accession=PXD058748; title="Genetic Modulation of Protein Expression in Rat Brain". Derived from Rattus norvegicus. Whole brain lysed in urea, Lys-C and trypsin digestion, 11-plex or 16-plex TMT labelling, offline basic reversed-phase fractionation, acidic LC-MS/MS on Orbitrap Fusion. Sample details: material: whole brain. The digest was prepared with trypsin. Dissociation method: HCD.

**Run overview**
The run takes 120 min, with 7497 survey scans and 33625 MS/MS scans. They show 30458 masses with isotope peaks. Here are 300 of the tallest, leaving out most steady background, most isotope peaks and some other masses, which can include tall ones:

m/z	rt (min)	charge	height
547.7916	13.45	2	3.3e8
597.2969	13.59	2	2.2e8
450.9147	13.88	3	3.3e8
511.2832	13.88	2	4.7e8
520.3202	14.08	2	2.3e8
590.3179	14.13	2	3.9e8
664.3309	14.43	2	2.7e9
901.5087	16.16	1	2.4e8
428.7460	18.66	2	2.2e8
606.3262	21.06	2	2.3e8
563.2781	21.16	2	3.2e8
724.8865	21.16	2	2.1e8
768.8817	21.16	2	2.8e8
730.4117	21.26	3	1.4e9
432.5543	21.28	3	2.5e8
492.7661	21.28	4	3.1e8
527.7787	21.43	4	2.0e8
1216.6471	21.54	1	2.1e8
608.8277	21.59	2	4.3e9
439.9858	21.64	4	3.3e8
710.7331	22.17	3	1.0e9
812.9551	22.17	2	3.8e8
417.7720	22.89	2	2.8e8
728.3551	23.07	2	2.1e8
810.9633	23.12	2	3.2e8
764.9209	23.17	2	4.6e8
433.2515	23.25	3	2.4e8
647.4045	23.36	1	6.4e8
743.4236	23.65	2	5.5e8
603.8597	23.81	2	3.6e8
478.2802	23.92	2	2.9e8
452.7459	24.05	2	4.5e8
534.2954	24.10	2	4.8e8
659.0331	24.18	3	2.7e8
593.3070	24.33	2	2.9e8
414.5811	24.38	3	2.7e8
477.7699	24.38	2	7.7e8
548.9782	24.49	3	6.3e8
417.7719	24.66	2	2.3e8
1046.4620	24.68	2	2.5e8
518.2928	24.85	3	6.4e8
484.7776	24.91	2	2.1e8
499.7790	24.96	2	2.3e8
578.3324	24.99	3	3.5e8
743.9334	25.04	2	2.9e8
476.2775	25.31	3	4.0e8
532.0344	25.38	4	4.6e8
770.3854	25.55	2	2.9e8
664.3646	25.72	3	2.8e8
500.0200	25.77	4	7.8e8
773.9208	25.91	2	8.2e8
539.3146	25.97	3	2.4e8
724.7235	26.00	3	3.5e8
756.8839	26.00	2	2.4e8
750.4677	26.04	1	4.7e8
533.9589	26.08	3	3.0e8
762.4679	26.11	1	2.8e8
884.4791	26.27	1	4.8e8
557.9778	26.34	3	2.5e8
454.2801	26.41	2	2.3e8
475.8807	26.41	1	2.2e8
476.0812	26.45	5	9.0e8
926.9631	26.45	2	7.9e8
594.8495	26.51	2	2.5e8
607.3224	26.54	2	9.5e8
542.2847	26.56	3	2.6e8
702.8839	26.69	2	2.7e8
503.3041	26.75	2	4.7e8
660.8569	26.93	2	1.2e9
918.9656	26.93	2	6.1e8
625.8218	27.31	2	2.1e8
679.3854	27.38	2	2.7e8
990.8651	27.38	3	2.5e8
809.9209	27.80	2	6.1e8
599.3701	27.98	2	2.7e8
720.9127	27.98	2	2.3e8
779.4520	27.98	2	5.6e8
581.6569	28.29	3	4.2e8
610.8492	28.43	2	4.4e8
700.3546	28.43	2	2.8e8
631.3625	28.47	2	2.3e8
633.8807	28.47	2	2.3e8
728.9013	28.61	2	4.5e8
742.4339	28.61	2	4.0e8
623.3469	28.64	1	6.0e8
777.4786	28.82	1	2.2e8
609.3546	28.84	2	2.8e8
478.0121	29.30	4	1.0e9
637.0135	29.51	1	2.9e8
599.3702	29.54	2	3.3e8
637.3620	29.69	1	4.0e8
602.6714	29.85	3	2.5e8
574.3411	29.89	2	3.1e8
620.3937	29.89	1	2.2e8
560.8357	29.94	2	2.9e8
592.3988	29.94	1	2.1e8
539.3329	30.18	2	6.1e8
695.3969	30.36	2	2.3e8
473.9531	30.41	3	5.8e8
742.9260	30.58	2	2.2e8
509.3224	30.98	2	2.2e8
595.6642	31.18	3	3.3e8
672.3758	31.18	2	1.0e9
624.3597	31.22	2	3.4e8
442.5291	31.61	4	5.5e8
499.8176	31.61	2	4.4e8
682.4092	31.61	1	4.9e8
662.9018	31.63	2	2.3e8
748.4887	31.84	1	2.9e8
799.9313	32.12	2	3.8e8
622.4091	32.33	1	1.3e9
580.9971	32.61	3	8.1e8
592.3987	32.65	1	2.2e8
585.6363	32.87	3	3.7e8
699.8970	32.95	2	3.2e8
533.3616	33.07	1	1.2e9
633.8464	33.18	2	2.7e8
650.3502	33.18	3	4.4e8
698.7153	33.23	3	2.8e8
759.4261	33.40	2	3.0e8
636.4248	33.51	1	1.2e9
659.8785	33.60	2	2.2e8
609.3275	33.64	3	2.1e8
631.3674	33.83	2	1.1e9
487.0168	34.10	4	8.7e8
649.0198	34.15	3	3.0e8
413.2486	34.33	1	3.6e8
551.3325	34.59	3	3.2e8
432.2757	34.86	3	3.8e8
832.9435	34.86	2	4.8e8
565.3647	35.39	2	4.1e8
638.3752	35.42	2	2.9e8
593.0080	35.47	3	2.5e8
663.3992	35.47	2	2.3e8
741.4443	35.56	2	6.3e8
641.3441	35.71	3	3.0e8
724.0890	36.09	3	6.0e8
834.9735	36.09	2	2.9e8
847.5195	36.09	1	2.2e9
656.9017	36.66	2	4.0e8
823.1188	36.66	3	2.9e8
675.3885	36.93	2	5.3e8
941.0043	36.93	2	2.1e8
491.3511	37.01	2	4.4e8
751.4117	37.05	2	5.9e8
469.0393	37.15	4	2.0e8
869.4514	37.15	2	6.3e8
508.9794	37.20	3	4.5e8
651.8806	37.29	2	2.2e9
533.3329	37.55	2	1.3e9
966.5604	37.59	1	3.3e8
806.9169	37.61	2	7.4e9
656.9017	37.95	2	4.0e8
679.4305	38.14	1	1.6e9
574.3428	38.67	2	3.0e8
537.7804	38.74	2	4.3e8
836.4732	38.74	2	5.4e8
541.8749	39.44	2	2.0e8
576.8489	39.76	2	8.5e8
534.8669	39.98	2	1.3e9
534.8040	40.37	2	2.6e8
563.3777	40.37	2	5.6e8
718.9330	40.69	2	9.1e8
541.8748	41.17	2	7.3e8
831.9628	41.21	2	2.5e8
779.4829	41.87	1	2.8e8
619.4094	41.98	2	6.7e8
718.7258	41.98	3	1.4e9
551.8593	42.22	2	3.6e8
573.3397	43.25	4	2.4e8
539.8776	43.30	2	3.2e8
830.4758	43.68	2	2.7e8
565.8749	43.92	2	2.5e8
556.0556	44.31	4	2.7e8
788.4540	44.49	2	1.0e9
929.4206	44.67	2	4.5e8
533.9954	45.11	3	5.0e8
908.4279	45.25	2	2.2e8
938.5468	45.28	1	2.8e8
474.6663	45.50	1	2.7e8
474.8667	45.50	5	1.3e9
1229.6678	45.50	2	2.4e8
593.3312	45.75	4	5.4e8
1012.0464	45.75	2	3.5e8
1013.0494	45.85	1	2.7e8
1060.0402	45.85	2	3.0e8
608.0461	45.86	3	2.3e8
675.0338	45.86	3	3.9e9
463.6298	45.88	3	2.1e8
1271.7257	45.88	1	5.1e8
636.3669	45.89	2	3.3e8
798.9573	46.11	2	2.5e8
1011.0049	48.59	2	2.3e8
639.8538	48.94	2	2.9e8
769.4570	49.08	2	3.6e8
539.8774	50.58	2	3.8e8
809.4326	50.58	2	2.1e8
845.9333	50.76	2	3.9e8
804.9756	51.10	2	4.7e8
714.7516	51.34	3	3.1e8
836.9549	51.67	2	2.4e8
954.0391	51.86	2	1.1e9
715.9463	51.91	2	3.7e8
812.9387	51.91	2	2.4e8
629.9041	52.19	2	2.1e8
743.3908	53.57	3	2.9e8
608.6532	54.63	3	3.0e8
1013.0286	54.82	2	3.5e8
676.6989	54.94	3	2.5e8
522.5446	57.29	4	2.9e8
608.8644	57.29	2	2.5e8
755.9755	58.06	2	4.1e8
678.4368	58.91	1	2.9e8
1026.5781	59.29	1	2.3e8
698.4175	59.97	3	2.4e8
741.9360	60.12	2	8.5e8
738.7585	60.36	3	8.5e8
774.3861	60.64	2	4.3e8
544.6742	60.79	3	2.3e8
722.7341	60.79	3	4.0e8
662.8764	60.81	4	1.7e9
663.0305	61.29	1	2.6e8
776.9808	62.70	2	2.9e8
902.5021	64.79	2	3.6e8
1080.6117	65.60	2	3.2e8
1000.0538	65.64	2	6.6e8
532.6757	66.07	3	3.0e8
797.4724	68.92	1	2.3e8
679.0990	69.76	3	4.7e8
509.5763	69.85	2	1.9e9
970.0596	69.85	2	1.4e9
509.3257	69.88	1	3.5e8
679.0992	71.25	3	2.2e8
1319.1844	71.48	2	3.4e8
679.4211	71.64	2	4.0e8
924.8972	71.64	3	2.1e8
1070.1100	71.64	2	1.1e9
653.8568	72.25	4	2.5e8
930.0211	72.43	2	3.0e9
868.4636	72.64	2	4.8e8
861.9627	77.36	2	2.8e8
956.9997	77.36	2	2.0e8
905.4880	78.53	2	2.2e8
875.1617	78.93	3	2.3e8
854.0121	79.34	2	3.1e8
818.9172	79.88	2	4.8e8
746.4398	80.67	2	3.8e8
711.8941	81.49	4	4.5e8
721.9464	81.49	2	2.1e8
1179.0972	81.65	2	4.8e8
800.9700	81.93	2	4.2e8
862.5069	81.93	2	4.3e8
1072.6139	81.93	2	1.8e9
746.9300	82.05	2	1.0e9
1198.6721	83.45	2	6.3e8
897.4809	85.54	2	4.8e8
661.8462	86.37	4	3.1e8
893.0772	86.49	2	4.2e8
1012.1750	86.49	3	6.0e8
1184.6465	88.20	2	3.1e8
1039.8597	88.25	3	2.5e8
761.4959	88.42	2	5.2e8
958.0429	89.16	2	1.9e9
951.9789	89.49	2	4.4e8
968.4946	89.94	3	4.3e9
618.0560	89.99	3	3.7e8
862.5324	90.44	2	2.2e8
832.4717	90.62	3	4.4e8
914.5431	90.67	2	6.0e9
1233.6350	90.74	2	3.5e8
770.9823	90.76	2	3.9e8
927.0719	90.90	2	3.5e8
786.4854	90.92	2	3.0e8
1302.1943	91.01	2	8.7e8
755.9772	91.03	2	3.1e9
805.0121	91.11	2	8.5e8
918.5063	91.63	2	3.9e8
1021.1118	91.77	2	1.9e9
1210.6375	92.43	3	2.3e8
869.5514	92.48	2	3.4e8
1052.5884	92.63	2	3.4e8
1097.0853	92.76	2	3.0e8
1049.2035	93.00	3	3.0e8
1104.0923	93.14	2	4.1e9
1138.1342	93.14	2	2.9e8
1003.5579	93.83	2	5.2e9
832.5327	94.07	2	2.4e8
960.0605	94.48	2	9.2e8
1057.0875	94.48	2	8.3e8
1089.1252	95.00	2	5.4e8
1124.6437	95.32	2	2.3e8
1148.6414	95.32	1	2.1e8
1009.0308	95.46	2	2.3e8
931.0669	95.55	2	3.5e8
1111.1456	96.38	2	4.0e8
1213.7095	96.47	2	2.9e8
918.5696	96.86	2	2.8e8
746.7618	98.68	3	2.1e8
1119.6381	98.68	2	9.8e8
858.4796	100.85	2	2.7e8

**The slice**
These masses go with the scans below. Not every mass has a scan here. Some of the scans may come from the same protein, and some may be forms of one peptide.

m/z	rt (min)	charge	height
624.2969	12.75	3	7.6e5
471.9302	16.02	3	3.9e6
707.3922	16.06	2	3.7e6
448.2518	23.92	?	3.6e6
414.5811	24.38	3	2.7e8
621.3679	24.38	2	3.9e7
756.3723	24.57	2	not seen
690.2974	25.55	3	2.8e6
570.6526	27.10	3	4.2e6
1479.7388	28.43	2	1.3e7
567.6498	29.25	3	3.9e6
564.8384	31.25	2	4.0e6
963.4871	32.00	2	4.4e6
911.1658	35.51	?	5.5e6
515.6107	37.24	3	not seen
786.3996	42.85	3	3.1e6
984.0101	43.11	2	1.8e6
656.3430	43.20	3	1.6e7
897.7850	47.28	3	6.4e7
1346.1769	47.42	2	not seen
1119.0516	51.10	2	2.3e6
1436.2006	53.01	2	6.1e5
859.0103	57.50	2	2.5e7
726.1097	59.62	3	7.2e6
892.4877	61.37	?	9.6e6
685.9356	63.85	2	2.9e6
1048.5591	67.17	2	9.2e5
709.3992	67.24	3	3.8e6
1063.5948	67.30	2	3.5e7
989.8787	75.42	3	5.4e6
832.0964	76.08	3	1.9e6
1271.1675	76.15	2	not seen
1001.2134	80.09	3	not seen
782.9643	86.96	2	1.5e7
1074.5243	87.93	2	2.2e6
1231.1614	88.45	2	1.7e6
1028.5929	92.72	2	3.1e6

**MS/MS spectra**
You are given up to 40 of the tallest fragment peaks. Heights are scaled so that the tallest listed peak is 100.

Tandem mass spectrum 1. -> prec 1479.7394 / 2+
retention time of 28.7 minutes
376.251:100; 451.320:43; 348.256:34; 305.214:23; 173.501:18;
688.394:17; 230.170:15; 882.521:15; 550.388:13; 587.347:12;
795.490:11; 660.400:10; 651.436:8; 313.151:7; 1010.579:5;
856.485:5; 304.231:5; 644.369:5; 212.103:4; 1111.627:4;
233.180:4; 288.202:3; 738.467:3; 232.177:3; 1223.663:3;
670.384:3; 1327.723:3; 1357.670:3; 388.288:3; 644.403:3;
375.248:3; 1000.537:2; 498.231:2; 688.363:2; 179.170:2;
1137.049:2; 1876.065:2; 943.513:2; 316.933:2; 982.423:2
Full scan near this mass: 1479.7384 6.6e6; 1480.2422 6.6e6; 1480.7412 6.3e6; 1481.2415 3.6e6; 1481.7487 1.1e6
Suggested sequence: [+304.2071]-APNTPASGANGDGSMSQTQSGSTVK[+304.2071]
Match probability: 0.99
Could also be: -
Peaks accounted for: internal-PN 212.103 | whole tag 305.214 | internal-PNT 313.151 | a1 348.256 | b1 376.251 | y1 451.320 | internal-PASGAN 498.231 | y2 550.388 | b3 587.347 | y3 651.436 | a4 660.400 | b4-H2O 670.384 | b4 688.394 | y4 738.467 | y5 795.490 | b6 856.485 | y6 882.521 | b7 943.513 | b8 1000.537 | y7 1010.579 | y8 1111.627 | b12 1357.670

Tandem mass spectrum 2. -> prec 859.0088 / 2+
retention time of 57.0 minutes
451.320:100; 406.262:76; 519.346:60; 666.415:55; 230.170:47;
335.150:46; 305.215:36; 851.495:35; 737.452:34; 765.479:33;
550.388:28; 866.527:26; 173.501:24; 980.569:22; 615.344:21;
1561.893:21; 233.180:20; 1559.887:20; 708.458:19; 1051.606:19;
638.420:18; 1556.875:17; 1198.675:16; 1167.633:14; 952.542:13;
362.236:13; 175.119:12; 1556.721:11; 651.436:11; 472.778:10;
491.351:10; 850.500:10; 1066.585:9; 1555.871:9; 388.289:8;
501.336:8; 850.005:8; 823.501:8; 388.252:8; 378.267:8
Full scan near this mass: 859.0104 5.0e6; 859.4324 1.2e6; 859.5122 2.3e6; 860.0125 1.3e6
Suggested sequence: [+304.2071]-TLFANTGGTVK[+304.2071]
Match probability: 0.99
Could also be: -
Peaks accounted for: whole tag 305.215 | a1 378.267 | b1 406.262 | y1 451.320 | a2 491.351 | b2-H2O 501.336 | b2 519.346 | y2 550.388 | a3 638.420 | y3 651.436 | b3 666.415 | y4 708.458 | b4 737.452 | y5 765.479 | a5 823.501 | precursor-H2O++ 850.005 | precursor-NH3++ 850.500 | b5 851.495 | y6 866.527 | b6 952.542 | y7 980.569 | y8 1051.606 | b8 1066.585 | b9 1167.633 | y9 1198.675

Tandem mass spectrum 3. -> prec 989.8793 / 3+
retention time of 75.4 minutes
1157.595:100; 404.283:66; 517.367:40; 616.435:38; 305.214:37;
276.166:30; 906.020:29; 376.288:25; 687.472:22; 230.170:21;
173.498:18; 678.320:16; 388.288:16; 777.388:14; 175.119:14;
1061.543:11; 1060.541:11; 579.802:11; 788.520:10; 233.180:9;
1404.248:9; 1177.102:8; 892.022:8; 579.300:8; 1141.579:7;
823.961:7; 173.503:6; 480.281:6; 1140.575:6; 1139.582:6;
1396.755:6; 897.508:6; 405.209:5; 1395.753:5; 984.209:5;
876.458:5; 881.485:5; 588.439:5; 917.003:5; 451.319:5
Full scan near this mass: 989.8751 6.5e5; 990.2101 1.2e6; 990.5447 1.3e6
Suggested sequence: [+304.2071]-VLVATC[+57.0215]TSANGK[+304.2071]PPSVVSWETR
Match probability: 0.99
Could also be: -
Peaks accounted for: y1 175.119 | y2 276.166 | whole tag 305.214 | a1 376.288 | b1 404.283 | y3 405.209 | internal-PPSVV 480.281 | b2 517.367 | y10++ 579.300 | y10++ isotope 579.802 | a3 588.439 | b3 616.435 | y5 678.320 | b4 687.472 | y6 777.388 | b5 788.520 | y12++ 823.961 | y7 876.458 | b12-NH3++ 897.508 | b12++ 906.020 | precursor-NH3+++ 984.209 | y9 1060.541 | y9 isotope 1061.543 | y10-H2O 1139.582 | y10-NH3 1140.575 | y10-NH3 isotope 1141.579 | y10 1157.595

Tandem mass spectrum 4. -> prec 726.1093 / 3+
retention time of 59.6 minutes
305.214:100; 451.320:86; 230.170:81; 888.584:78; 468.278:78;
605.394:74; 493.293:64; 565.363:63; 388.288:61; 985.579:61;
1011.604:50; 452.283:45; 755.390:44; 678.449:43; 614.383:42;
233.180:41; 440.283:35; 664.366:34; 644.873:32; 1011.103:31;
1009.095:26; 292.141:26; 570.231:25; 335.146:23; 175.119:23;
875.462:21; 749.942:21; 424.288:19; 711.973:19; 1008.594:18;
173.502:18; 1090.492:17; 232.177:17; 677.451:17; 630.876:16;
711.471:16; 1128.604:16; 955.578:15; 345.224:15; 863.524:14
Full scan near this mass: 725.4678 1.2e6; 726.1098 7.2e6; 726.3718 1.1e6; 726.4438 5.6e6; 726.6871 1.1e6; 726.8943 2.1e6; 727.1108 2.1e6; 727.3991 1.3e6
Suggested sequence: [+304.2071]-FTSDTK[+304.2071]PIINK[+304.2071]
Match probability: 0.99
Could also be: -
Peaks accounted for: whole tag 305.214 | a1 424.288 | y1 451.320 | b1 452.283 | y2 565.363 | b6++ 644.873 | y3 678.449 | y7++ 711.471 | y7++ isotope 711.973 | b8++ 749.942 | b4 755.390 | y5 888.584

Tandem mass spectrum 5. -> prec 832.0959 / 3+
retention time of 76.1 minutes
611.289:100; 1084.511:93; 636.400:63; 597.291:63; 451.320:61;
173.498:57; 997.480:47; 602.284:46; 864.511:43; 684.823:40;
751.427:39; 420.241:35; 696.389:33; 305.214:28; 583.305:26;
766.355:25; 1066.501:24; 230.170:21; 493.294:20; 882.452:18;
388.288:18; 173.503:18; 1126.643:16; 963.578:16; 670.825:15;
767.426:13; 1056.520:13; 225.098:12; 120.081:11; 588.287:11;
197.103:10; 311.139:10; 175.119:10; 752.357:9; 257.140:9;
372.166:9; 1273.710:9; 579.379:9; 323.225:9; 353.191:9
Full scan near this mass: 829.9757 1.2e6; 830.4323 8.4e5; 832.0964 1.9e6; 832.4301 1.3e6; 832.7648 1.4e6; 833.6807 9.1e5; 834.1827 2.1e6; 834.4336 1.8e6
Suggested sequence: [+304.2071]-DYIADDSHFYVLDGQK[+304.2071]
Match probability: 0.99
Could also be: -
Peaks accounted for: immonium F 120.081 | internal-SH-CO 197.103 | internal-SH 225.098 | whole tag 305.214 | internal-FY 311.139 | internal-SHF 372.166 | b1 420.241 | y1 451.320 | y2 579.379 | b2 583.305 | b8-H2O++ 602.284 | b8++ 611.289 | y3 636.400 | b9++ 684.823 | b3 696.389 | y4 751.427 | b10++ 766.355 | b4 767.426 | y5 864.511 | b5 882.452 | y6 963.578 | b6 997.480 | a7 1056.520 | b7-H2O 1066.501 | b7 1084.511 | y7 1126.643 | y8 1273.710

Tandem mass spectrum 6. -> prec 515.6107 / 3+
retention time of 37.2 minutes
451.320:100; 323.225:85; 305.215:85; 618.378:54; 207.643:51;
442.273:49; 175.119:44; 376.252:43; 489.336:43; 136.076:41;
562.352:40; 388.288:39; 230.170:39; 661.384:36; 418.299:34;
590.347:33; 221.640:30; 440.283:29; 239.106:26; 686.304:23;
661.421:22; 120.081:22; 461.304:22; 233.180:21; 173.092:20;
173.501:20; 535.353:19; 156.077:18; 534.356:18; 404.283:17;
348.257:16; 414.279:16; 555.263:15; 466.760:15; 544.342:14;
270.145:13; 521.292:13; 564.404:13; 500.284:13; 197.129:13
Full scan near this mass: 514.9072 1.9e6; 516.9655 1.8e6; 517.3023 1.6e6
Suggested sequence: [+304.2071]-ALELQMENHR
Match probability: 0.99
Could also be: -
Peaks accounted for: y1 175.119 | whole tag 305.215 | a1 348.257 | b1 376.252 | b2 489.336 | y4 555.263 | b3 618.378 | y5 686.304

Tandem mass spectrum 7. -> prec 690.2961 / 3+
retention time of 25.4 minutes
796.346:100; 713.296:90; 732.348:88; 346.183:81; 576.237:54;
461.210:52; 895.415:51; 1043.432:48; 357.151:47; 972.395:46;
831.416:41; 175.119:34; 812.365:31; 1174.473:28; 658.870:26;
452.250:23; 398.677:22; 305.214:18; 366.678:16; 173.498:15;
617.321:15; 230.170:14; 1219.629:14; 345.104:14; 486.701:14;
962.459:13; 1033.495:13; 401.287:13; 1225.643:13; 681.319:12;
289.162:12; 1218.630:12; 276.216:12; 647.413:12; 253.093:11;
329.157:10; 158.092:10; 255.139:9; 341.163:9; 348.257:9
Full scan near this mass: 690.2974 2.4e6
Suggested sequence: [+304.2071]-M[+15.9949]GGDDVMAC[+57.0215]VHDDNGR
Match probability: 0.99
Could also be: -
Peaks accounted for: y1-NH3 158.092 | y1 175.119 | internal-HD 253.093 | whole tag 305.214 | y3-NH3 329.157 | internal-DDN 345.104 | y3 346.183 | y6++ 357.151 | b1 452.250 | y4 461.210 | y8++ 486.701 | y5 576.237 | b4-CH4SO 617.321 | b4 681.319 | y6 713.296 | b5-CH4SO 732.348 | b5 796.346 | y7 812.365 | b6-CH4SO 831.416 | b6 895.415 | b7-CH4SO 962.459 | y8 972.395 | b8-CH4SO 1033.495 | y9 1043.432 | y10 1174.473

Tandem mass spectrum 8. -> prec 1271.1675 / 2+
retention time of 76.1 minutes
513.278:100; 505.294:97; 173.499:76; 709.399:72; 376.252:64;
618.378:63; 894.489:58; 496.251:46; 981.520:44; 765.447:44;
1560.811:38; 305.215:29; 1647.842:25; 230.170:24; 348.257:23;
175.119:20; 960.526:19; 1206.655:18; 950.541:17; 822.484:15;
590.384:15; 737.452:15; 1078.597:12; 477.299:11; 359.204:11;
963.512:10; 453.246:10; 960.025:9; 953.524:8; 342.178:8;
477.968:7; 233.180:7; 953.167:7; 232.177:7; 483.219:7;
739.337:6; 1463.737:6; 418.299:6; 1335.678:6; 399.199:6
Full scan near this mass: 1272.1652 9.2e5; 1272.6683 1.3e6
Suggested sequence: [+304.2071]-AELFESPQEQQGALPVPGPSR
Match probability: 0.99
Could also be: -
Peaks accounted for: y1 175.119 | whole tag 305.215 | y3-NH3 342.178 | a1 348.257 | y3 359.204 | b1 376.252 | y4-NH3 399.199 | a2 477.299 | internal-PQEQ 483.219 | y5-NH3 496.251 | b2 505.294 | y5 513.278 | a3 590.384 | b3 618.378 | y7 709.399 | a4 737.452 | b4 765.447 | y8 822.484 | b5 894.489 | y10 950.541 | a6 953.524 | b6-H2O 963.512 | b6 981.520 | y11 1078.597 | b9 1335.678 | b10 1463.737 | y15 1560.811 | y16 1647.842

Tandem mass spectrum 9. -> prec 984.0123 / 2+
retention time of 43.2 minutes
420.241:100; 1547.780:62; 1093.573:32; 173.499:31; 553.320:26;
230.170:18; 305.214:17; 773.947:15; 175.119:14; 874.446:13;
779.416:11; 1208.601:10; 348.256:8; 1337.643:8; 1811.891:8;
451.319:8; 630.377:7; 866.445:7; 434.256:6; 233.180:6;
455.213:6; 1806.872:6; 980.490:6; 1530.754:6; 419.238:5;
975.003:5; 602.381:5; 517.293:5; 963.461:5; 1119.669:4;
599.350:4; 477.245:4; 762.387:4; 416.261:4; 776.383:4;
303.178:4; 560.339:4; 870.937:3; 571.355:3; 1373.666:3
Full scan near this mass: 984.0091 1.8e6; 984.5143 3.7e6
Suggested sequence: [+304.2071]-DPIEDINSPEHIQR
Match probability: 0.99
Could also be: -
Peaks accounted for: y1 175.119 | y2 303.178 | whole tag 305.214 | y3 416.261 | b1 420.241 | internal-PIED 455.213 | internal-PEHI 477.245 | b2 517.293 | y4 553.320 | a3 602.381 | b3 630.377 | y6-NH3 762.387 | b11++ 776.383 | y6 779.416 | y7 866.445 | b5 874.446 | y8-NH3 963.461 | precursor-H2O++ 975.003 | y8 980.490 | y9 1093.573 | y10 1208.601 | y11 1337.643 | y13-NH3 1530.754 | y13 1547.780

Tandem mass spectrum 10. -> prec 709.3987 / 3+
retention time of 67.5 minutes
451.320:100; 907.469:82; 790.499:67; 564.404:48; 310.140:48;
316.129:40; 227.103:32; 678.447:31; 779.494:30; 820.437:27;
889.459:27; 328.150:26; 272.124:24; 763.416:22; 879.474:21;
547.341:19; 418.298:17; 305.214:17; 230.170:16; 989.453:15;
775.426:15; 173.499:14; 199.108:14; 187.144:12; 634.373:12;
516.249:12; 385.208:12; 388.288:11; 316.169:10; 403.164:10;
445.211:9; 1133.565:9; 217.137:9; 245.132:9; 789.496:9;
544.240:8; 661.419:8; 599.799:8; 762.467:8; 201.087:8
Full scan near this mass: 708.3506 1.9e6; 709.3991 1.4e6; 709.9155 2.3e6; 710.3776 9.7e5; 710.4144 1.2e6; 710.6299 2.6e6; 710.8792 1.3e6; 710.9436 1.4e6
Suggested sequence: [+304.2071]-LESEGSPETLTNLK[+304.2071]
Match probability: 0.99
Could also be: -
Peaks accounted for: internal-PE-CO 199.108 | internal-PE 227.103 | whole tag 305.214 | internal-PET-H2O 310.140 | internal-PET 328.150 | b1 418.298 | y1 451.320 | b2 547.341 | y2 564.404 | b3 634.373 | y3-NH3 661.419 | y3 678.447 | y4-NH3 762.467 | b4 763.416 | y4 779.494 | b5 820.437 | a6 879.474 | b6-H2O 889.459 | b6 907.469 | b8 1133.565

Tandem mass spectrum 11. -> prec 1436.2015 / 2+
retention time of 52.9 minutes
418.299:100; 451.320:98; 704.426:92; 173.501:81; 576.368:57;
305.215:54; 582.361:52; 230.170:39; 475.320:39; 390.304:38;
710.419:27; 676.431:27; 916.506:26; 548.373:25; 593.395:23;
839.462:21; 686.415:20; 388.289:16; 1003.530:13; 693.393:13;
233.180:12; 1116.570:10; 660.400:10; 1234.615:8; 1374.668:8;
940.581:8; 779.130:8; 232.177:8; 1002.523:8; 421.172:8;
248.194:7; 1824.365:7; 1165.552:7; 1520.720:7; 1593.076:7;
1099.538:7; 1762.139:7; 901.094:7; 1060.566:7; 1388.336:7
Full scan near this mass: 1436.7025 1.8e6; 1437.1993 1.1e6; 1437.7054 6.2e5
Suggested sequence: [+304.2071]-LGTQPDSGSSTYQENYEQMK[+304.2071]
Match probability: 0.99
Could also be: -
Peaks accounted for: whole tag 305.215 | a1 390.304 | b1 418.299 | internal-YQE 421.172 | y1 451.320 | b2 475.320 | a3 548.373 | b3 576.368 | y2 582.361 | a4 676.431 | b4-H2O 686.415 | y3-NH3 693.393 | b4 704.426 | y3 710.419 | y4 839.462 | b6 916.506 | y5 1002.523 | b7 1003.530 | b8 1060.566 | y6-NH3 1099.538 | y6 1116.570 | b10 1234.615

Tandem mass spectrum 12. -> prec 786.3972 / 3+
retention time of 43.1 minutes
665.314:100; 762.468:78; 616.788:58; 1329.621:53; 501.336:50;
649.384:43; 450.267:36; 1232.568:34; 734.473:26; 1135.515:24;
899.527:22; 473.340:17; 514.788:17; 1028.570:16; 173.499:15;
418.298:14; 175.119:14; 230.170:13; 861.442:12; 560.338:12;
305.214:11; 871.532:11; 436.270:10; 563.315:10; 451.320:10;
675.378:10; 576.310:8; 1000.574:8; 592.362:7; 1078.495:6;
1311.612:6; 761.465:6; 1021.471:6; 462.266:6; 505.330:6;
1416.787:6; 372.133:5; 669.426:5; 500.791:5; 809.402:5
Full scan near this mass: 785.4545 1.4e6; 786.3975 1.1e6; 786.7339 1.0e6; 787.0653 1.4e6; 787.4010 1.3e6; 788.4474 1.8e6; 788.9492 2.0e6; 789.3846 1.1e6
Suggested sequence: [+304.2071]-LSSGLHEPPGGC[+57.0215]GEVNSLSR
Match probability: 0.99
Could also be: -
Peaks accounted for: y1 175.119 | whole tag 305.214 | internal-PGGC[+57.0215] 372.133 | b1 418.298 | b6++ 450.267 | y4 462.266 | b2 505.330 | b7++ 514.788 | b8++ 563.315 | y5 576.310 | b3 592.362 | y12++ 616.788 | b4 649.384 | y13++ 665.314 | y6 675.378 | a5 734.473 | b5 762.468 | y8 861.442 | a6 871.532 | b6 899.527 | a7 1000.574 | y9 1021.471 | b7 1028.570 | y10 1078.495 | y11 1135.515 | y12 1232.568 | y13-H2O 1311.612 | y13 1329.621

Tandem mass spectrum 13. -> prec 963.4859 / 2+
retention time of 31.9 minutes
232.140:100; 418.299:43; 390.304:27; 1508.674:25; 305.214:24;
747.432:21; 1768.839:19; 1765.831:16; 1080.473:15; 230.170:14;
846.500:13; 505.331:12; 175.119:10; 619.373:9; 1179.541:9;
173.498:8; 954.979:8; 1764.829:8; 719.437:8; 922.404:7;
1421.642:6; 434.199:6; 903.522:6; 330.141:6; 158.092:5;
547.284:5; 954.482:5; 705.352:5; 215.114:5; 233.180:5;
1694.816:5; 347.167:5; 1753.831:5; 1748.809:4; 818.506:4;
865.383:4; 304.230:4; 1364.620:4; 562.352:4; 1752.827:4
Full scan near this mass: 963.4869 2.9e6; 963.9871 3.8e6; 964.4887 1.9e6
Suggested sequence: [+304.2071]-ISGGQVGTGC[+57.0215]GTLSDGR
Match probability: 0.99
Could also be: -
Peaks accounted for: y1-NH3 158.092 | y1 175.119 | y2-NH3 215.114 | y2 232.140 | whole tag 305.214 | y3-NH3 330.141 | y3 347.167 | a1 390.304 | b1 418.299 | y4 434.199 | b2 505.331 | y5 547.284 | b3 562.352 | b4 619.373 | y7 705.352 | a5 719.437 | b5 747.432 | a6 818.506 | b6 846.500 | y8 865.383 | b7 903.522 | y9 922.404 | precursor-H2O++ 954.482 | precursor-NH3++ 954.979 | y11 1080.473 | y12 1179.541 | y14 1364.620 | y15 1421.642 | y16 1508.674

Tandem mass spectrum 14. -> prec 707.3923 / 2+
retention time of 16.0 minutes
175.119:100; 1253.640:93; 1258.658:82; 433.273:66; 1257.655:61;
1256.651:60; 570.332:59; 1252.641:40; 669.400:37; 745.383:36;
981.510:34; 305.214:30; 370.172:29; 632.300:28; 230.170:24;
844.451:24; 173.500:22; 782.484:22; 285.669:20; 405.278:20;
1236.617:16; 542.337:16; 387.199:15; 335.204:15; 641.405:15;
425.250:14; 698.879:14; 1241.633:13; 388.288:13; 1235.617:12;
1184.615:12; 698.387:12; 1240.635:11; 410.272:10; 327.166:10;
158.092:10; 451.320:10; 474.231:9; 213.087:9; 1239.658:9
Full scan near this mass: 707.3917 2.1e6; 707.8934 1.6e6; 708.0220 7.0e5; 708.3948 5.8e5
Suggested sequence: [+304.2071]-QHVLGTSPDR
Match probability: 0.99
Could also be: -
Peaks accounted for: y1-NH3 158.092 | y1 175.119 | internal-PD 213.087 | whole tag 305.214 | y3-NH3 370.172 | y3 387.199 | a1 405.278 | b1 433.273 | y4 474.231 | a2 542.337 | b2 570.332 | y6 632.300 | a3 641.405 | b3 669.400 | precursor-H2O++ 698.387 | precursor-NH3++ 698.879 | y7 745.383 | b4 782.484 | y8 844.451 | y9 981.510 | b9 1239.658

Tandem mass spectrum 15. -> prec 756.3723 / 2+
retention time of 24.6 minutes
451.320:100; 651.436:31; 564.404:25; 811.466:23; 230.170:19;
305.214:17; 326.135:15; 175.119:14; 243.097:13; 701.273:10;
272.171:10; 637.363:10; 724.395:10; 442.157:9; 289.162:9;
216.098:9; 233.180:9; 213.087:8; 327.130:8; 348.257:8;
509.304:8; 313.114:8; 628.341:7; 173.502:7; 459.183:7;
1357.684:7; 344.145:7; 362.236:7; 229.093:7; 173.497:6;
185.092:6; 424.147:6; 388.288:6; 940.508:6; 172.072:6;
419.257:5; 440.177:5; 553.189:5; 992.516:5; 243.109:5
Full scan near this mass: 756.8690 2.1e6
Suggested sequence: [+42.0106]-AETNNEC[+57.0215]SIK[+304.2071]
Match probability: 0.99
Could also be: -
Peaks accounted for: internal-TN 216.098 | internal-NN 229.093 | b2 243.097 | whole tag 305.214 | b3-H2O 326.135 | b3 344.145 | b4-H2O 440.177 | y1 451.320 | internal-ETNN 459.183 | y2 564.404 | y3 651.436 | b6 701.273 | y4 811.466 | y5 940.508

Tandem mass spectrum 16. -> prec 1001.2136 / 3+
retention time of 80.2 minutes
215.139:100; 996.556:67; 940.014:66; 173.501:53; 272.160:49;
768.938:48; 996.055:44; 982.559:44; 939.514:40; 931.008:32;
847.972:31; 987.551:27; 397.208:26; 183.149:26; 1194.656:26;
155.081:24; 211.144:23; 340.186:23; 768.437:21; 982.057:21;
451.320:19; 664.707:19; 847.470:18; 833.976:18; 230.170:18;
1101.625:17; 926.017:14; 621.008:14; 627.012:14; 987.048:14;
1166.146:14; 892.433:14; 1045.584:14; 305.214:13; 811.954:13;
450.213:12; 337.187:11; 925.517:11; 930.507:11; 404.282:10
Suggested sequence: [+304.2071]-K[+304.2071]EERPTADSAPSLPLEGITEGPV
Match probability: 0.90
Could also be: -
Peaks accounted for: y2 215.139 | y3 272.160 | whole tag 305.214 | internal-PLE 340.186 | internal-PLEG 397.208 | b8++ 768.437 | b9++ 811.954 | b10++ 847.470 | b10++ isotope 847.972 | b12-H2O++ 930.507 | b12-NH3++ 931.008 | b12++ 939.514 | b12++ isotope 940.014 | b13-H2O++ 987.048 | b13-NH3++ 987.551 | b13++ 996.055 | b13++ isotope 996.556

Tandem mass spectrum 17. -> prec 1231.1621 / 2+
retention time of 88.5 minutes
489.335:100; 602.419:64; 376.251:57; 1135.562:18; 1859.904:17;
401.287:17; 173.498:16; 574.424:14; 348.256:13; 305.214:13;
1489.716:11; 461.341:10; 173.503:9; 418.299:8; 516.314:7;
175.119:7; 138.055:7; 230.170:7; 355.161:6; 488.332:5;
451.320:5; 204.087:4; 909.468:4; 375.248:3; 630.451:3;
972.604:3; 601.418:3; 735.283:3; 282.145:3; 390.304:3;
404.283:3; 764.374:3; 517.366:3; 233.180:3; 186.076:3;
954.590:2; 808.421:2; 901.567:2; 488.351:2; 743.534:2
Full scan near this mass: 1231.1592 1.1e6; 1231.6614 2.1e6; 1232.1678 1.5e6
Suggested sequence: [+304.2071]-ALIPTTAPQEPETYEDIIR
Match probability: 0.99
Could also be: -
Peaks accounted for: y1 175.119 | whole tag 305.214 | a1 348.256 | internal-PQE 355.161 | b1 376.251 | y3 401.287 | a2 461.341 | b2 489.335 | y4 516.314 | a3 574.424 | b3 602.419 | internal-PETYED 735.283 | y6 808.421 | b6 901.567 | y7 909.468 | b7-H2O 954.590 | b7 972.604 | y9 1135.562 | y12 1489.716 | y16 1859.904

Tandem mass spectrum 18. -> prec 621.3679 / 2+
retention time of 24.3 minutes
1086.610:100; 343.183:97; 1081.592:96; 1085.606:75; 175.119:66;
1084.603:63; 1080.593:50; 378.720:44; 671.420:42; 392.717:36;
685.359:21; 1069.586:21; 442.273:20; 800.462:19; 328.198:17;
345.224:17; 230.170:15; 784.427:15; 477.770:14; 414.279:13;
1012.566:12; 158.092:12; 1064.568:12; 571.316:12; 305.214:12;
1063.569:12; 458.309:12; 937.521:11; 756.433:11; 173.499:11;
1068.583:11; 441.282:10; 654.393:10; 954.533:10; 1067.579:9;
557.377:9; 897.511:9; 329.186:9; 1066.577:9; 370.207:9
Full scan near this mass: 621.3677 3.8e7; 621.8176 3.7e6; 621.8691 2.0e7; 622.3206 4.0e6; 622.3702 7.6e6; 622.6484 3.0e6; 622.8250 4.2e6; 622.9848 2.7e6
Suggested sequence: [+304.2071]-HENVIGIR
Match probability: 0.99
Could also be: -
Peaks accounted for: y1-NH3 158.092 | y1 175.119 | whole tag 305.214 | y3-NH3 328.198 | y3 345.224 | b4++ 392.717 | a1 414.279 | y4-NH3 441.282 | b1 442.273 | y4 458.309 | b6++ 477.770 | y5 557.377 | b2 571.316 | y6-NH3 654.393 | y6 671.420 | b3 685.359 | a4 756.433 | b4 784.427 | y7 800.462 | b5 897.511 | b6 954.533

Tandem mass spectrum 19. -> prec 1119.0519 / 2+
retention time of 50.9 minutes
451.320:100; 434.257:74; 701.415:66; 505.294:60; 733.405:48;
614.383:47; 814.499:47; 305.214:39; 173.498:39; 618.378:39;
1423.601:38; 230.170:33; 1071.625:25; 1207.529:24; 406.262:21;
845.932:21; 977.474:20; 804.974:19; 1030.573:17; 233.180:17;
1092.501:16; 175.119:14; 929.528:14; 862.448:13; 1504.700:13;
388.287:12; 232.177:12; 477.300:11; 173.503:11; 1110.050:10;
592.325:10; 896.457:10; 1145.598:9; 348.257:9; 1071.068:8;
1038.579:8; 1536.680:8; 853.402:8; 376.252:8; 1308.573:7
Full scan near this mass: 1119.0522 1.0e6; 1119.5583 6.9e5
Suggested sequence: [+304.2071]-EALDEDDDTDISYK[+304.2071]
Match probability: 0.99
Could also be: -
Peaks accounted for: whole tag 305.214 | a1 406.262 | b1 434.257 | y1 451.320 | a2 477.300 | b2 505.294 | y2 614.383 | b3 618.378 | y3 701.415 | b4 733.405 | y4 814.499 | b5 862.448 | y5 929.528 | b6 977.474 | y6 1030.573 | b7 1092.501 | precursor-H2O++ 1110.050 | y7 1145.598 | b8 1207.529 | b9 1308.573 | b10 1423.601 | y10 1504.700 | b11 1536.680

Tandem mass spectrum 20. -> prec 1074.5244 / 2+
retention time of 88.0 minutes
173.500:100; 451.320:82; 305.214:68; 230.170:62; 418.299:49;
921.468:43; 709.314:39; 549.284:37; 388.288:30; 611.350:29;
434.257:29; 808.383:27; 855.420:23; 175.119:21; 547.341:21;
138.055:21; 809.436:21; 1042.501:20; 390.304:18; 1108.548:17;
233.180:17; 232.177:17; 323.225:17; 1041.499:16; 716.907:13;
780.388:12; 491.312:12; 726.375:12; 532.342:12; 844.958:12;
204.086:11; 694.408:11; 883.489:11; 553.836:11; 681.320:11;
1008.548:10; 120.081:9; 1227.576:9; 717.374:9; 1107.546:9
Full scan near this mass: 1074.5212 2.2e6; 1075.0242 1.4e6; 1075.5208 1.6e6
Suggested sequence: [+304.2071]-EDC[+57.0215]VLWWEDC[+57.0215]K[+304.2071]
Match probability: 0.99
Could also be: -
Peaks accounted for: whole tag 305.214 | b1 434.257 | y1 451.320 | b2 549.284 | y2 611.350 | a3 681.320 | b3 709.314 | y3 726.375 | a4 780.388 | b4 808.383 | y4 855.420 | b5 921.468 | y5 1041.499 | y5 isotope 1042.501 | b6 1107.546 | y6 1227.576

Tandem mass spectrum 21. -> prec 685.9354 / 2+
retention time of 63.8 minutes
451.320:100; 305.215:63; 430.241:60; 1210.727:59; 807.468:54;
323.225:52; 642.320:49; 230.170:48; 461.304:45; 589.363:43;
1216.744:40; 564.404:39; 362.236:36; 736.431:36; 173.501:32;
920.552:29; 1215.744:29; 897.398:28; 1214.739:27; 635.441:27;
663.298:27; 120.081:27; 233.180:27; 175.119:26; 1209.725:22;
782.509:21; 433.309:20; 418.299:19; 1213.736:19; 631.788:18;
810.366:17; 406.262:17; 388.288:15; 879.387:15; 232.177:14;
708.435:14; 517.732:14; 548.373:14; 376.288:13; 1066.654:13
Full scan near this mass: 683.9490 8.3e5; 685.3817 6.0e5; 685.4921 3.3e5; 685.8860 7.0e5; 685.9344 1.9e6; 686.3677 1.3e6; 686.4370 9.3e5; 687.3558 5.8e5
Suggested sequence: [+304.2071]-GVQFALK[+304.2071]
Match probability: 0.98
Could also be: -
Peaks accounted for: immonium F 120.081 | whole tag 305.215 | b1 362.236 | a2 433.309 | y1 451.320 | b2 461.304 | y2 564.404 | b3 589.363 | y3 635.441 | a4 708.435 | b4 736.431 | y4 782.509 | b5 807.468 | b6 920.552

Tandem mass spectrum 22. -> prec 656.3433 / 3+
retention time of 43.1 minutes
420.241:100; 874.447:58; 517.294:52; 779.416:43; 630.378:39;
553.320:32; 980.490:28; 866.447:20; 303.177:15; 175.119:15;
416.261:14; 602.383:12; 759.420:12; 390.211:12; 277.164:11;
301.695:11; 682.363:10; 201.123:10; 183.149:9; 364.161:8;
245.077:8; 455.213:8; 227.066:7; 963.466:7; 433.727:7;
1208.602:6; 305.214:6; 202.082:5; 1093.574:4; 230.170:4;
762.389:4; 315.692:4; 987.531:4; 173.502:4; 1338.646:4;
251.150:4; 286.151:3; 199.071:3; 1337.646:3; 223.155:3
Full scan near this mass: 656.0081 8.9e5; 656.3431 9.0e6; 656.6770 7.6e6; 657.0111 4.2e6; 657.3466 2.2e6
Same neutral mass as scan 9, in a different charge state and at about the same time. The peaks in common include that scan's y3, y4, y6, y7, y8, y9, y10 and y11.
Suggested sequence: [+304.2071]-DPIEDINSPEHIQR
Match probability: 0.99
Could also be: -
Peaks accounted for: y1 175.119 | internal-NS 202.082 | internal-HI-CO 223.155 | internal-ED-H2O 227.066 | internal-ED 245.077 | internal-HI 251.150 | y4++ 277.164 | y2-NH3 286.151 | y2 303.177 | whole tag 305.214 | internal-PEH 364.161 | y6++ 390.211 | y3 416.261 | b1 420.241 | y7++ 433.727 | internal-PIED 455.213 | b2 517.294 | y4 553.320 | a3 602.383 | b3 630.378 | y5 682.363 | b4 759.420 | y6-NH3 762.389 | y6 779.416 | y7 866.447 | b5 874.447 | y8-NH3 963.466 | y8 980.490 | b6 987.531 | y9 1093.574 | y10 1208.602 | y11 1337.646 | y11 isotope 1338.646

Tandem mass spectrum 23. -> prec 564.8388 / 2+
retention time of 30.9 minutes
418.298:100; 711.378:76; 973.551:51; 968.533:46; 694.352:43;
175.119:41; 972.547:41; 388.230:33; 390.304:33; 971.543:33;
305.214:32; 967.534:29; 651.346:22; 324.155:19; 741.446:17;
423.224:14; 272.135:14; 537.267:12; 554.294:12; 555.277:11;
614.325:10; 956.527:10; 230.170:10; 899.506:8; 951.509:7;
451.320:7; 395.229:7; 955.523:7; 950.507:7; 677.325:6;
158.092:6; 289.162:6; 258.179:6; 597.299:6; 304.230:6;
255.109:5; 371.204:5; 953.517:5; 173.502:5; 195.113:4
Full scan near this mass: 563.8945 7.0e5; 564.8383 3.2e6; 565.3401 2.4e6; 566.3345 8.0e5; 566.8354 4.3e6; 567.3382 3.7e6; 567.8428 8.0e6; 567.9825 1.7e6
Suggested sequence: [+304.2071]-LPPEVNR
Match probability: 0.85
Could also be: -
Peaks accounted for: y1-NH3 158.092 | y1 175.119 | internal-PP 195.113 | y2-NH3 272.135 | y2 289.162 | whole tag 305.214 | internal-PPE 324.155 | y3-NH3 371.204 | y3 388.230 | a1 390.304 | b1 418.298 | internal-PPEV 423.224 | internal-PPEVN 537.267 | y5-NH3 597.299 | y5 614.325 | y6-NH3 694.352 | y6 711.378 | b4 741.446

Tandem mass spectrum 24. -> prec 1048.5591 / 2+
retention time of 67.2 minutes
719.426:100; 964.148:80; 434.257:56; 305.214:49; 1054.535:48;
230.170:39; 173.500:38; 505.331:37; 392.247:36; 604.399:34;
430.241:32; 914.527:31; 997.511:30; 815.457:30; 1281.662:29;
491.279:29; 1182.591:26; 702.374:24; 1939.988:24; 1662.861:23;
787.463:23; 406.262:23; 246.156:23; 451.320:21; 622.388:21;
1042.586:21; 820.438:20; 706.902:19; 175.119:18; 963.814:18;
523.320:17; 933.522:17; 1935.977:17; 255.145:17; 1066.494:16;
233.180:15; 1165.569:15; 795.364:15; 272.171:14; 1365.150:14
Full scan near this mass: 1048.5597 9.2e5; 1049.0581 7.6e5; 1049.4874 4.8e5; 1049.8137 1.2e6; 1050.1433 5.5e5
Suggested sequence: [+304.2071]-EGPGGIVQGPPMLEASPR
Match probability: 0.99
Could also be: -
Peaks accounted for: y1 175.119 | y2-NH3 255.145 | y2 272.171 | whole tag 305.214 | a1 406.262 | y4 430.241 | b1 434.257 | b2 491.279 | b5 702.374 | a6 787.463 | b6 815.457 | b7 914.527 | y9 997.511 | b8 1042.586 | y10 1054.535 | y11-NH3 1165.569 | y11 1182.591 | y12 1281.662 | y17 1662.861

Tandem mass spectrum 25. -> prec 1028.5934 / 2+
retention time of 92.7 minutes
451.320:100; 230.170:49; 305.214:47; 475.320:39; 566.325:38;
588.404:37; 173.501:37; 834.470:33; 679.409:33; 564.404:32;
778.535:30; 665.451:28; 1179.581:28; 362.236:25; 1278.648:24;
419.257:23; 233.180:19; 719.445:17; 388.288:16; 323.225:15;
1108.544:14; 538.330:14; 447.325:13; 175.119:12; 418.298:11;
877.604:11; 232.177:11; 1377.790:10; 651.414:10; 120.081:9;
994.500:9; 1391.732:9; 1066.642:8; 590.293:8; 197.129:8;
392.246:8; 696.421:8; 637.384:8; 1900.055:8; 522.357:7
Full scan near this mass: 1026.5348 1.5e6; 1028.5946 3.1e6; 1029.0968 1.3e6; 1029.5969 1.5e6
Suggested sequence: [+304.2071]-GLLMDC[+57.0215]NAVLTLK[+304.2071]
Match probability: 0.99
Could also be: -
Peaks accounted for: whole tag 305.214 | b1 362.236 | a2 447.325 | y1 451.320 | b2 475.320 | y2 564.404 | b3 588.404 | y3 665.451 | b4 719.445 | y4 778.535 | b5 834.470 | y5 877.604 | b6 994.500 | b7 1108.544 | b8 1179.581 | b9 1278.648 | b10 1391.732

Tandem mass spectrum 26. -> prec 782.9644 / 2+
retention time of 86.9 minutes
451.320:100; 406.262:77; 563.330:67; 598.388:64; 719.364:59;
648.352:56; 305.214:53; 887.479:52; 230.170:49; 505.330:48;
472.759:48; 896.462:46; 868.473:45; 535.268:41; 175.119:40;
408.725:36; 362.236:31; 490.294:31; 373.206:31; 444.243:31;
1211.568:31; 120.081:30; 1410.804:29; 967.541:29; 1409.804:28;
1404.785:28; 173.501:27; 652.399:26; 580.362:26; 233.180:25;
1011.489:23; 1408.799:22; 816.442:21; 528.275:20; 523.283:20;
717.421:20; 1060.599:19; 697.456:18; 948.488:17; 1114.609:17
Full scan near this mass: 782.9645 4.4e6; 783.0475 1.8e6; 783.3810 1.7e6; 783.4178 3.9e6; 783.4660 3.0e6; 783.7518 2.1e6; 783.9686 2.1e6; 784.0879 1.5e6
Suggested sequence: [+304.2071]-TVFESVFK[+304.2071]
Match probability: 0.99
Could also be: -
Peaks accounted for: immonium F 120.081 | whole tag 305.214 | b1 406.262 | y1 451.320 | b2 505.330 | y2 598.388 | b3 652.399 | y3 697.456 | b5 868.473 | b6 967.541 | y6 1060.599 | b7 1114.609

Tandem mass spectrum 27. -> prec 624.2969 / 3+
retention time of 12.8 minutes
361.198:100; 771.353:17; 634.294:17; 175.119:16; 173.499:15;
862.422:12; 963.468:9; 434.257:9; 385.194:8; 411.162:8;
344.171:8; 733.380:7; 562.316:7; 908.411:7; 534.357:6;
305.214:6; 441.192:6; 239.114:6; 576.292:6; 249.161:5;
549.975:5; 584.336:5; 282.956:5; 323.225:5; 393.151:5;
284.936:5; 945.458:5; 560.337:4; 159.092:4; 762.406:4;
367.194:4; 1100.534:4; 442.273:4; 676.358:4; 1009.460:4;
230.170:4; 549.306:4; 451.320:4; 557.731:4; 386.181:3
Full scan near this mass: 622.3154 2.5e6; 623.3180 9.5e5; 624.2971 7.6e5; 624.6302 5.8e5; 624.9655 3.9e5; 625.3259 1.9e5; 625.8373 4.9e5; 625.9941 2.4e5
Suggested sequence: [+304.2071]-EQNGETHHTGDWR
Match probability: 0.99
Could also be: -
Peaks accounted for: immonium W 159.092 | y1 175.119 | internal-TH 239.114 | whole tag 305.214 | y2-NH3 344.171 | y2 361.198 | y6++ 386.181 | internal-HTGD 411.162 | b1 434.257 | b2 562.316 | y5 634.294 | b3 676.358 | b4 733.380 | y6 771.353 | b5 862.422 | y7 908.411 | b6-H2O 945.458 | b6 963.468 | y8 1009.460 | b7 1100.534

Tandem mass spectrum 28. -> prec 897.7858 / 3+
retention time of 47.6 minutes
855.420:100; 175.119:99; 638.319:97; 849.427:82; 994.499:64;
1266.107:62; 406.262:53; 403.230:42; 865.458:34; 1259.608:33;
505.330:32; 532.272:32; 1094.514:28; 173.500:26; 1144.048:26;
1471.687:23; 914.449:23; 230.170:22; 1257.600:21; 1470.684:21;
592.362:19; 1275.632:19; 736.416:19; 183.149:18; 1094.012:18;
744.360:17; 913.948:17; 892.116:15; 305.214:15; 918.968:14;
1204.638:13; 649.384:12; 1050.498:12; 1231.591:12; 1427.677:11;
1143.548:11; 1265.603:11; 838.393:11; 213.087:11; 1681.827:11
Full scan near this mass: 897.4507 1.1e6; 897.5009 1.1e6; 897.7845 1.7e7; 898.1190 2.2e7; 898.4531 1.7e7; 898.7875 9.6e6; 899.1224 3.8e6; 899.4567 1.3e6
Suggested sequence: [+304.2071]-TVSGSEEPLPDTYRPPEEVER
Match probability: 0.99
Could also be: -
Peaks accounted for: y1 175.119 | internal-PD 213.087 | whole tag 305.214 | y3 403.230 | b1 406.262 | b2 505.330 | y4 532.272 | b3 592.362 | y10++ 638.319 | b4 649.384 | b5 736.416 | y12++ 744.360 | y7-NH3 838.393 | y14++ 849.427 | y7 855.420 | b6 865.458 | precursor-NH3+++ 892.116 | y15++ 913.948 | y15++ isotope 914.449 | b14++ 918.968 | b7 994.499 | y18++ 1050.498 | y19++ 1094.012 | y19++ isotope 1094.514 | y20++ 1143.548 | y20++ isotope 1144.048 | b9 1204.638 | y10 1275.632 | y12-NH3 1470.684 | y12-NH3 isotope 1471.687

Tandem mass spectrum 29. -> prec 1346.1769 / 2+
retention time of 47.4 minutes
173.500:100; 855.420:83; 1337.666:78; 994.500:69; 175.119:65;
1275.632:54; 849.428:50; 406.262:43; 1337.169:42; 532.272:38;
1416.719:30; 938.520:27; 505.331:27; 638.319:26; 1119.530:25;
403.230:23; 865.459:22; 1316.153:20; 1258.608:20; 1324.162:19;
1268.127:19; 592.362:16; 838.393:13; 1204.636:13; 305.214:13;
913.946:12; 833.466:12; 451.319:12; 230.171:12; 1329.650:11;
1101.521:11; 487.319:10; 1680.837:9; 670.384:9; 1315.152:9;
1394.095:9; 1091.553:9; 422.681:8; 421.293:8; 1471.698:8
The same neutral mass as scan 28, at another charge and at about the same time. Shared peaks include that scan's y1, y3, y4, y7, y10, y10++, y14++ and y15++.
Suggested sequence: [+304.2071]-TVSGSEEPLPDTYRPPEEVER
Match probability: 0.99
Could also be: -
Peaks accounted for: y1 175.119 | whole tag 305.214 | y3 403.230 | b1 406.262 | b2-H2O 487.319 | b2 505.331 | y4 532.272 | b3 592.362 | y10++ 638.319 | y7-NH3 838.393 | y14++ 849.428 | y7 855.420 | b6 865.459 | y15++ 913.946 | b7 994.500 | b8 1091.553 | b9 1204.636 | y10-NH3 1258.608 | y10 1275.632 | precursor-H2O++ 1337.169 | precursor-NH3++ 1337.666 | b11 1416.719 | b13 1680.837

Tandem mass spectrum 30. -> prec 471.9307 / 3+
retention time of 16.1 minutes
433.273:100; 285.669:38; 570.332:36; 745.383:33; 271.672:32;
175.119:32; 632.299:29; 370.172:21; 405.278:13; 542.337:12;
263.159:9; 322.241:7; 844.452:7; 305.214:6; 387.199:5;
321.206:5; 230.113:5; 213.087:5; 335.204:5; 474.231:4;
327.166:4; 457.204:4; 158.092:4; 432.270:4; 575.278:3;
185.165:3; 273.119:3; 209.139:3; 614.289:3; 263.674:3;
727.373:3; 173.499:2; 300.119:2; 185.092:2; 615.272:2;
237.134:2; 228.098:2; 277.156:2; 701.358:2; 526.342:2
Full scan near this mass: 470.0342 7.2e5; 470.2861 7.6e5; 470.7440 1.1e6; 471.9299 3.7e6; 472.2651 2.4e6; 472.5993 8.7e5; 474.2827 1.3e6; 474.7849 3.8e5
The same neutral mass as scan 14, in a different charge state and at about the same time. The peaks in common include scan 14's b1, b2, y1, y3, y4, y6, y7 and y8.
Suggested sequence: [+304.2071]-QHVLGTSPDR
Match probability: 0.99
Could also be: -
Peaks accounted for: y1-NH3 158.092 | y1 175.119 | internal-SP 185.092 | internal-HV-CO 209.139 | internal-PD 213.087 | internal-HV 237.134 | y2-NH3 273.119 | b2-NH3++ 277.156 | b2++ 285.669 | internal-SPD 300.119 | whole tag 305.214 | b3++ 335.204 | y3-NH3 370.172 | y3 387.199 | a1 405.278 | b1 433.273 | y4-NH3 457.204 | y4 474.231 | a2 542.337 | b2 570.332 | y5 575.278 | y6-H2O 614.289 | y6-NH3 615.272 | y6 632.299 | y7-H2O 727.373 | y7 745.383 | y8 844.452

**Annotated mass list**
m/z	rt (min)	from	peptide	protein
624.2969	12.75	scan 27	[+304.2071]-EQNGETHHTGDWR	Gpsm1
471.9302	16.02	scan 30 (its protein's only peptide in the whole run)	[+304.2071]-QHVLGTSPDR	Them6 (rests on one peptide)
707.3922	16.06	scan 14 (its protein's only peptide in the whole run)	[+304.2071]-QHVLGTSPDR	Them6 (rests on one peptide)
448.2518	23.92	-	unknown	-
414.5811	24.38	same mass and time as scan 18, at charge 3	[+304.2071]-HENVIGIR	Mapk3
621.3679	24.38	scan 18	[+304.2071]-HENVIGIR	Mapk3
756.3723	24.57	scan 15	[+42.0106]-AETNNEC[+57.0215]SIK[+304.2071]	Kif5a
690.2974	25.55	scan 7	[+304.2071]-M[+15.9949]GGDDVMAC[+57.0215]VHDDNGR	Frrs1l
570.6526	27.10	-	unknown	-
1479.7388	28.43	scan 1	[+304.2071]-APNTPASGANGDGSMSQTQSGSTVK[+304.2071]	Protease 1 (P15636) of Achromobacter lyticus, a contaminant
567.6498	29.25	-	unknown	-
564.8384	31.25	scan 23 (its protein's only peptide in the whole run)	[+304.2071]-LPPEVNR	Sf3b6 (rests on one peptide)
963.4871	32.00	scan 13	[+304.2071]-ISGGQVGTGC[+57.0215]GTLSDGR	Reln
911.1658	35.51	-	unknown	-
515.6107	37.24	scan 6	[+304.2071]-ALELQMENHR	Kif5a
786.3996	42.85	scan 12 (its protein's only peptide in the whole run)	[+304.2071]-LSSGLHEPPGGC[+57.0215]GEVNSLSR	Cap2 (rests on one peptide)
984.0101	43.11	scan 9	[+304.2071]-DPIEDINSPEHIQR	Gabbr2
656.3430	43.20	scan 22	[+304.2071]-DPIEDINSPEHIQR	Gabbr2
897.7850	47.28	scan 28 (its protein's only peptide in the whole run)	[+304.2071]-TVSGSEEPLPDTYRPPEEVER	Opalin (rests on one peptide)
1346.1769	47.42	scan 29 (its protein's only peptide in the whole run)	[+304.2071]-TVSGSEEPLPDTYRPPEEVER	Opalin (rests on one peptide)
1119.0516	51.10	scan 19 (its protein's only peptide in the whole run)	[+304.2071]-EALDEDDDTDISYK[+304.2071]	Slc10a4 (rests on one peptide)
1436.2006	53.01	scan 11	[+304.2071]-LGTQPDSGSSTYQENYEQMK[+304.2071]	Mccc2
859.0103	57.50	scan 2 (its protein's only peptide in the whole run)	[+304.2071]-TLFANTGGTVK[+304.2071]	Ptbp2 (rests on one peptide)
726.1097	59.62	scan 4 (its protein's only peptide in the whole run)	[+304.2071]-FTSDTK[+304.2071]PIINK[+304.2071]	Nup93 (rests on one peptide)
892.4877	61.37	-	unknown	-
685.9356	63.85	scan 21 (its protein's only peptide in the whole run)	[+304.2071]-GVQFALK[+304.2071]	Ptpmt1 (rests on one peptide)
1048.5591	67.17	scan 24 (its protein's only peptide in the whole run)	[+304.2071]-EGPGGIVQGPPMLEASPR	Cdc42ep4 (rests on one peptide)
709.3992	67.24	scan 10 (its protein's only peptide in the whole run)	[+304.2071]-LESEGSPETLTNLK[+304.2071]	Hacd3 (rests on one peptide)
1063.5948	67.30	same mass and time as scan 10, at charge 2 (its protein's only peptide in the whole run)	[+304.2071]-LESEGSPETLTNLK[+304.2071]	Hacd3 (rests on one peptide)
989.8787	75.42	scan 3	[+304.2071]-VLVATC[+57.0215]TSANGK[+304.2071]PPSVVSWETR	Nectin1
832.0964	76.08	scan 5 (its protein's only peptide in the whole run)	[+304.2071]-DYIADDSHFYVLDGQK[+304.2071]	Scn3a (rests on one peptide)
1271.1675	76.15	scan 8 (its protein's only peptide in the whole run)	[+304.2071]-AELFESPQEQQGALPVPGPSR	Dennd4b (rests on one peptide)
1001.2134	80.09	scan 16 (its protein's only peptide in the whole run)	[+304.2071]-K[+304.2071]EERPTADSAPSLPLEGITEGPV	Similar to HTPAP protein (Predicted), isoform CRA_a (A6IA21) (rests on one peptide)
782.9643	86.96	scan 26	[+304.2071]-TVFESVFK[+304.2071]	Cd48
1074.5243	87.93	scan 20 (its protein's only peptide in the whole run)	[+304.2071]-EDC[+57.0215]VLWWEDC[+57.0215]K[+304.2071]	Folr1 (rests on one peptide)
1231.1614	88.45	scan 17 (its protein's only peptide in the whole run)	[+304.2071]-ALIPTTAPQEPETYEDIIR	Ddc (rests on one peptide)
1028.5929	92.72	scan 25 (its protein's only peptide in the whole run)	[+304.2071]-GLLMDC[+57.0215]NAVLTLK[+304.2071]	Elmod2 (rests on one peptide)

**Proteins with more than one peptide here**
- Scans 6 and 15: 2 peptides of Kinesin heavy chain isoform 5A (Kif5a, Q6QLM7). These scans cover residues 2-11 and 698-707 of its 1027 residues.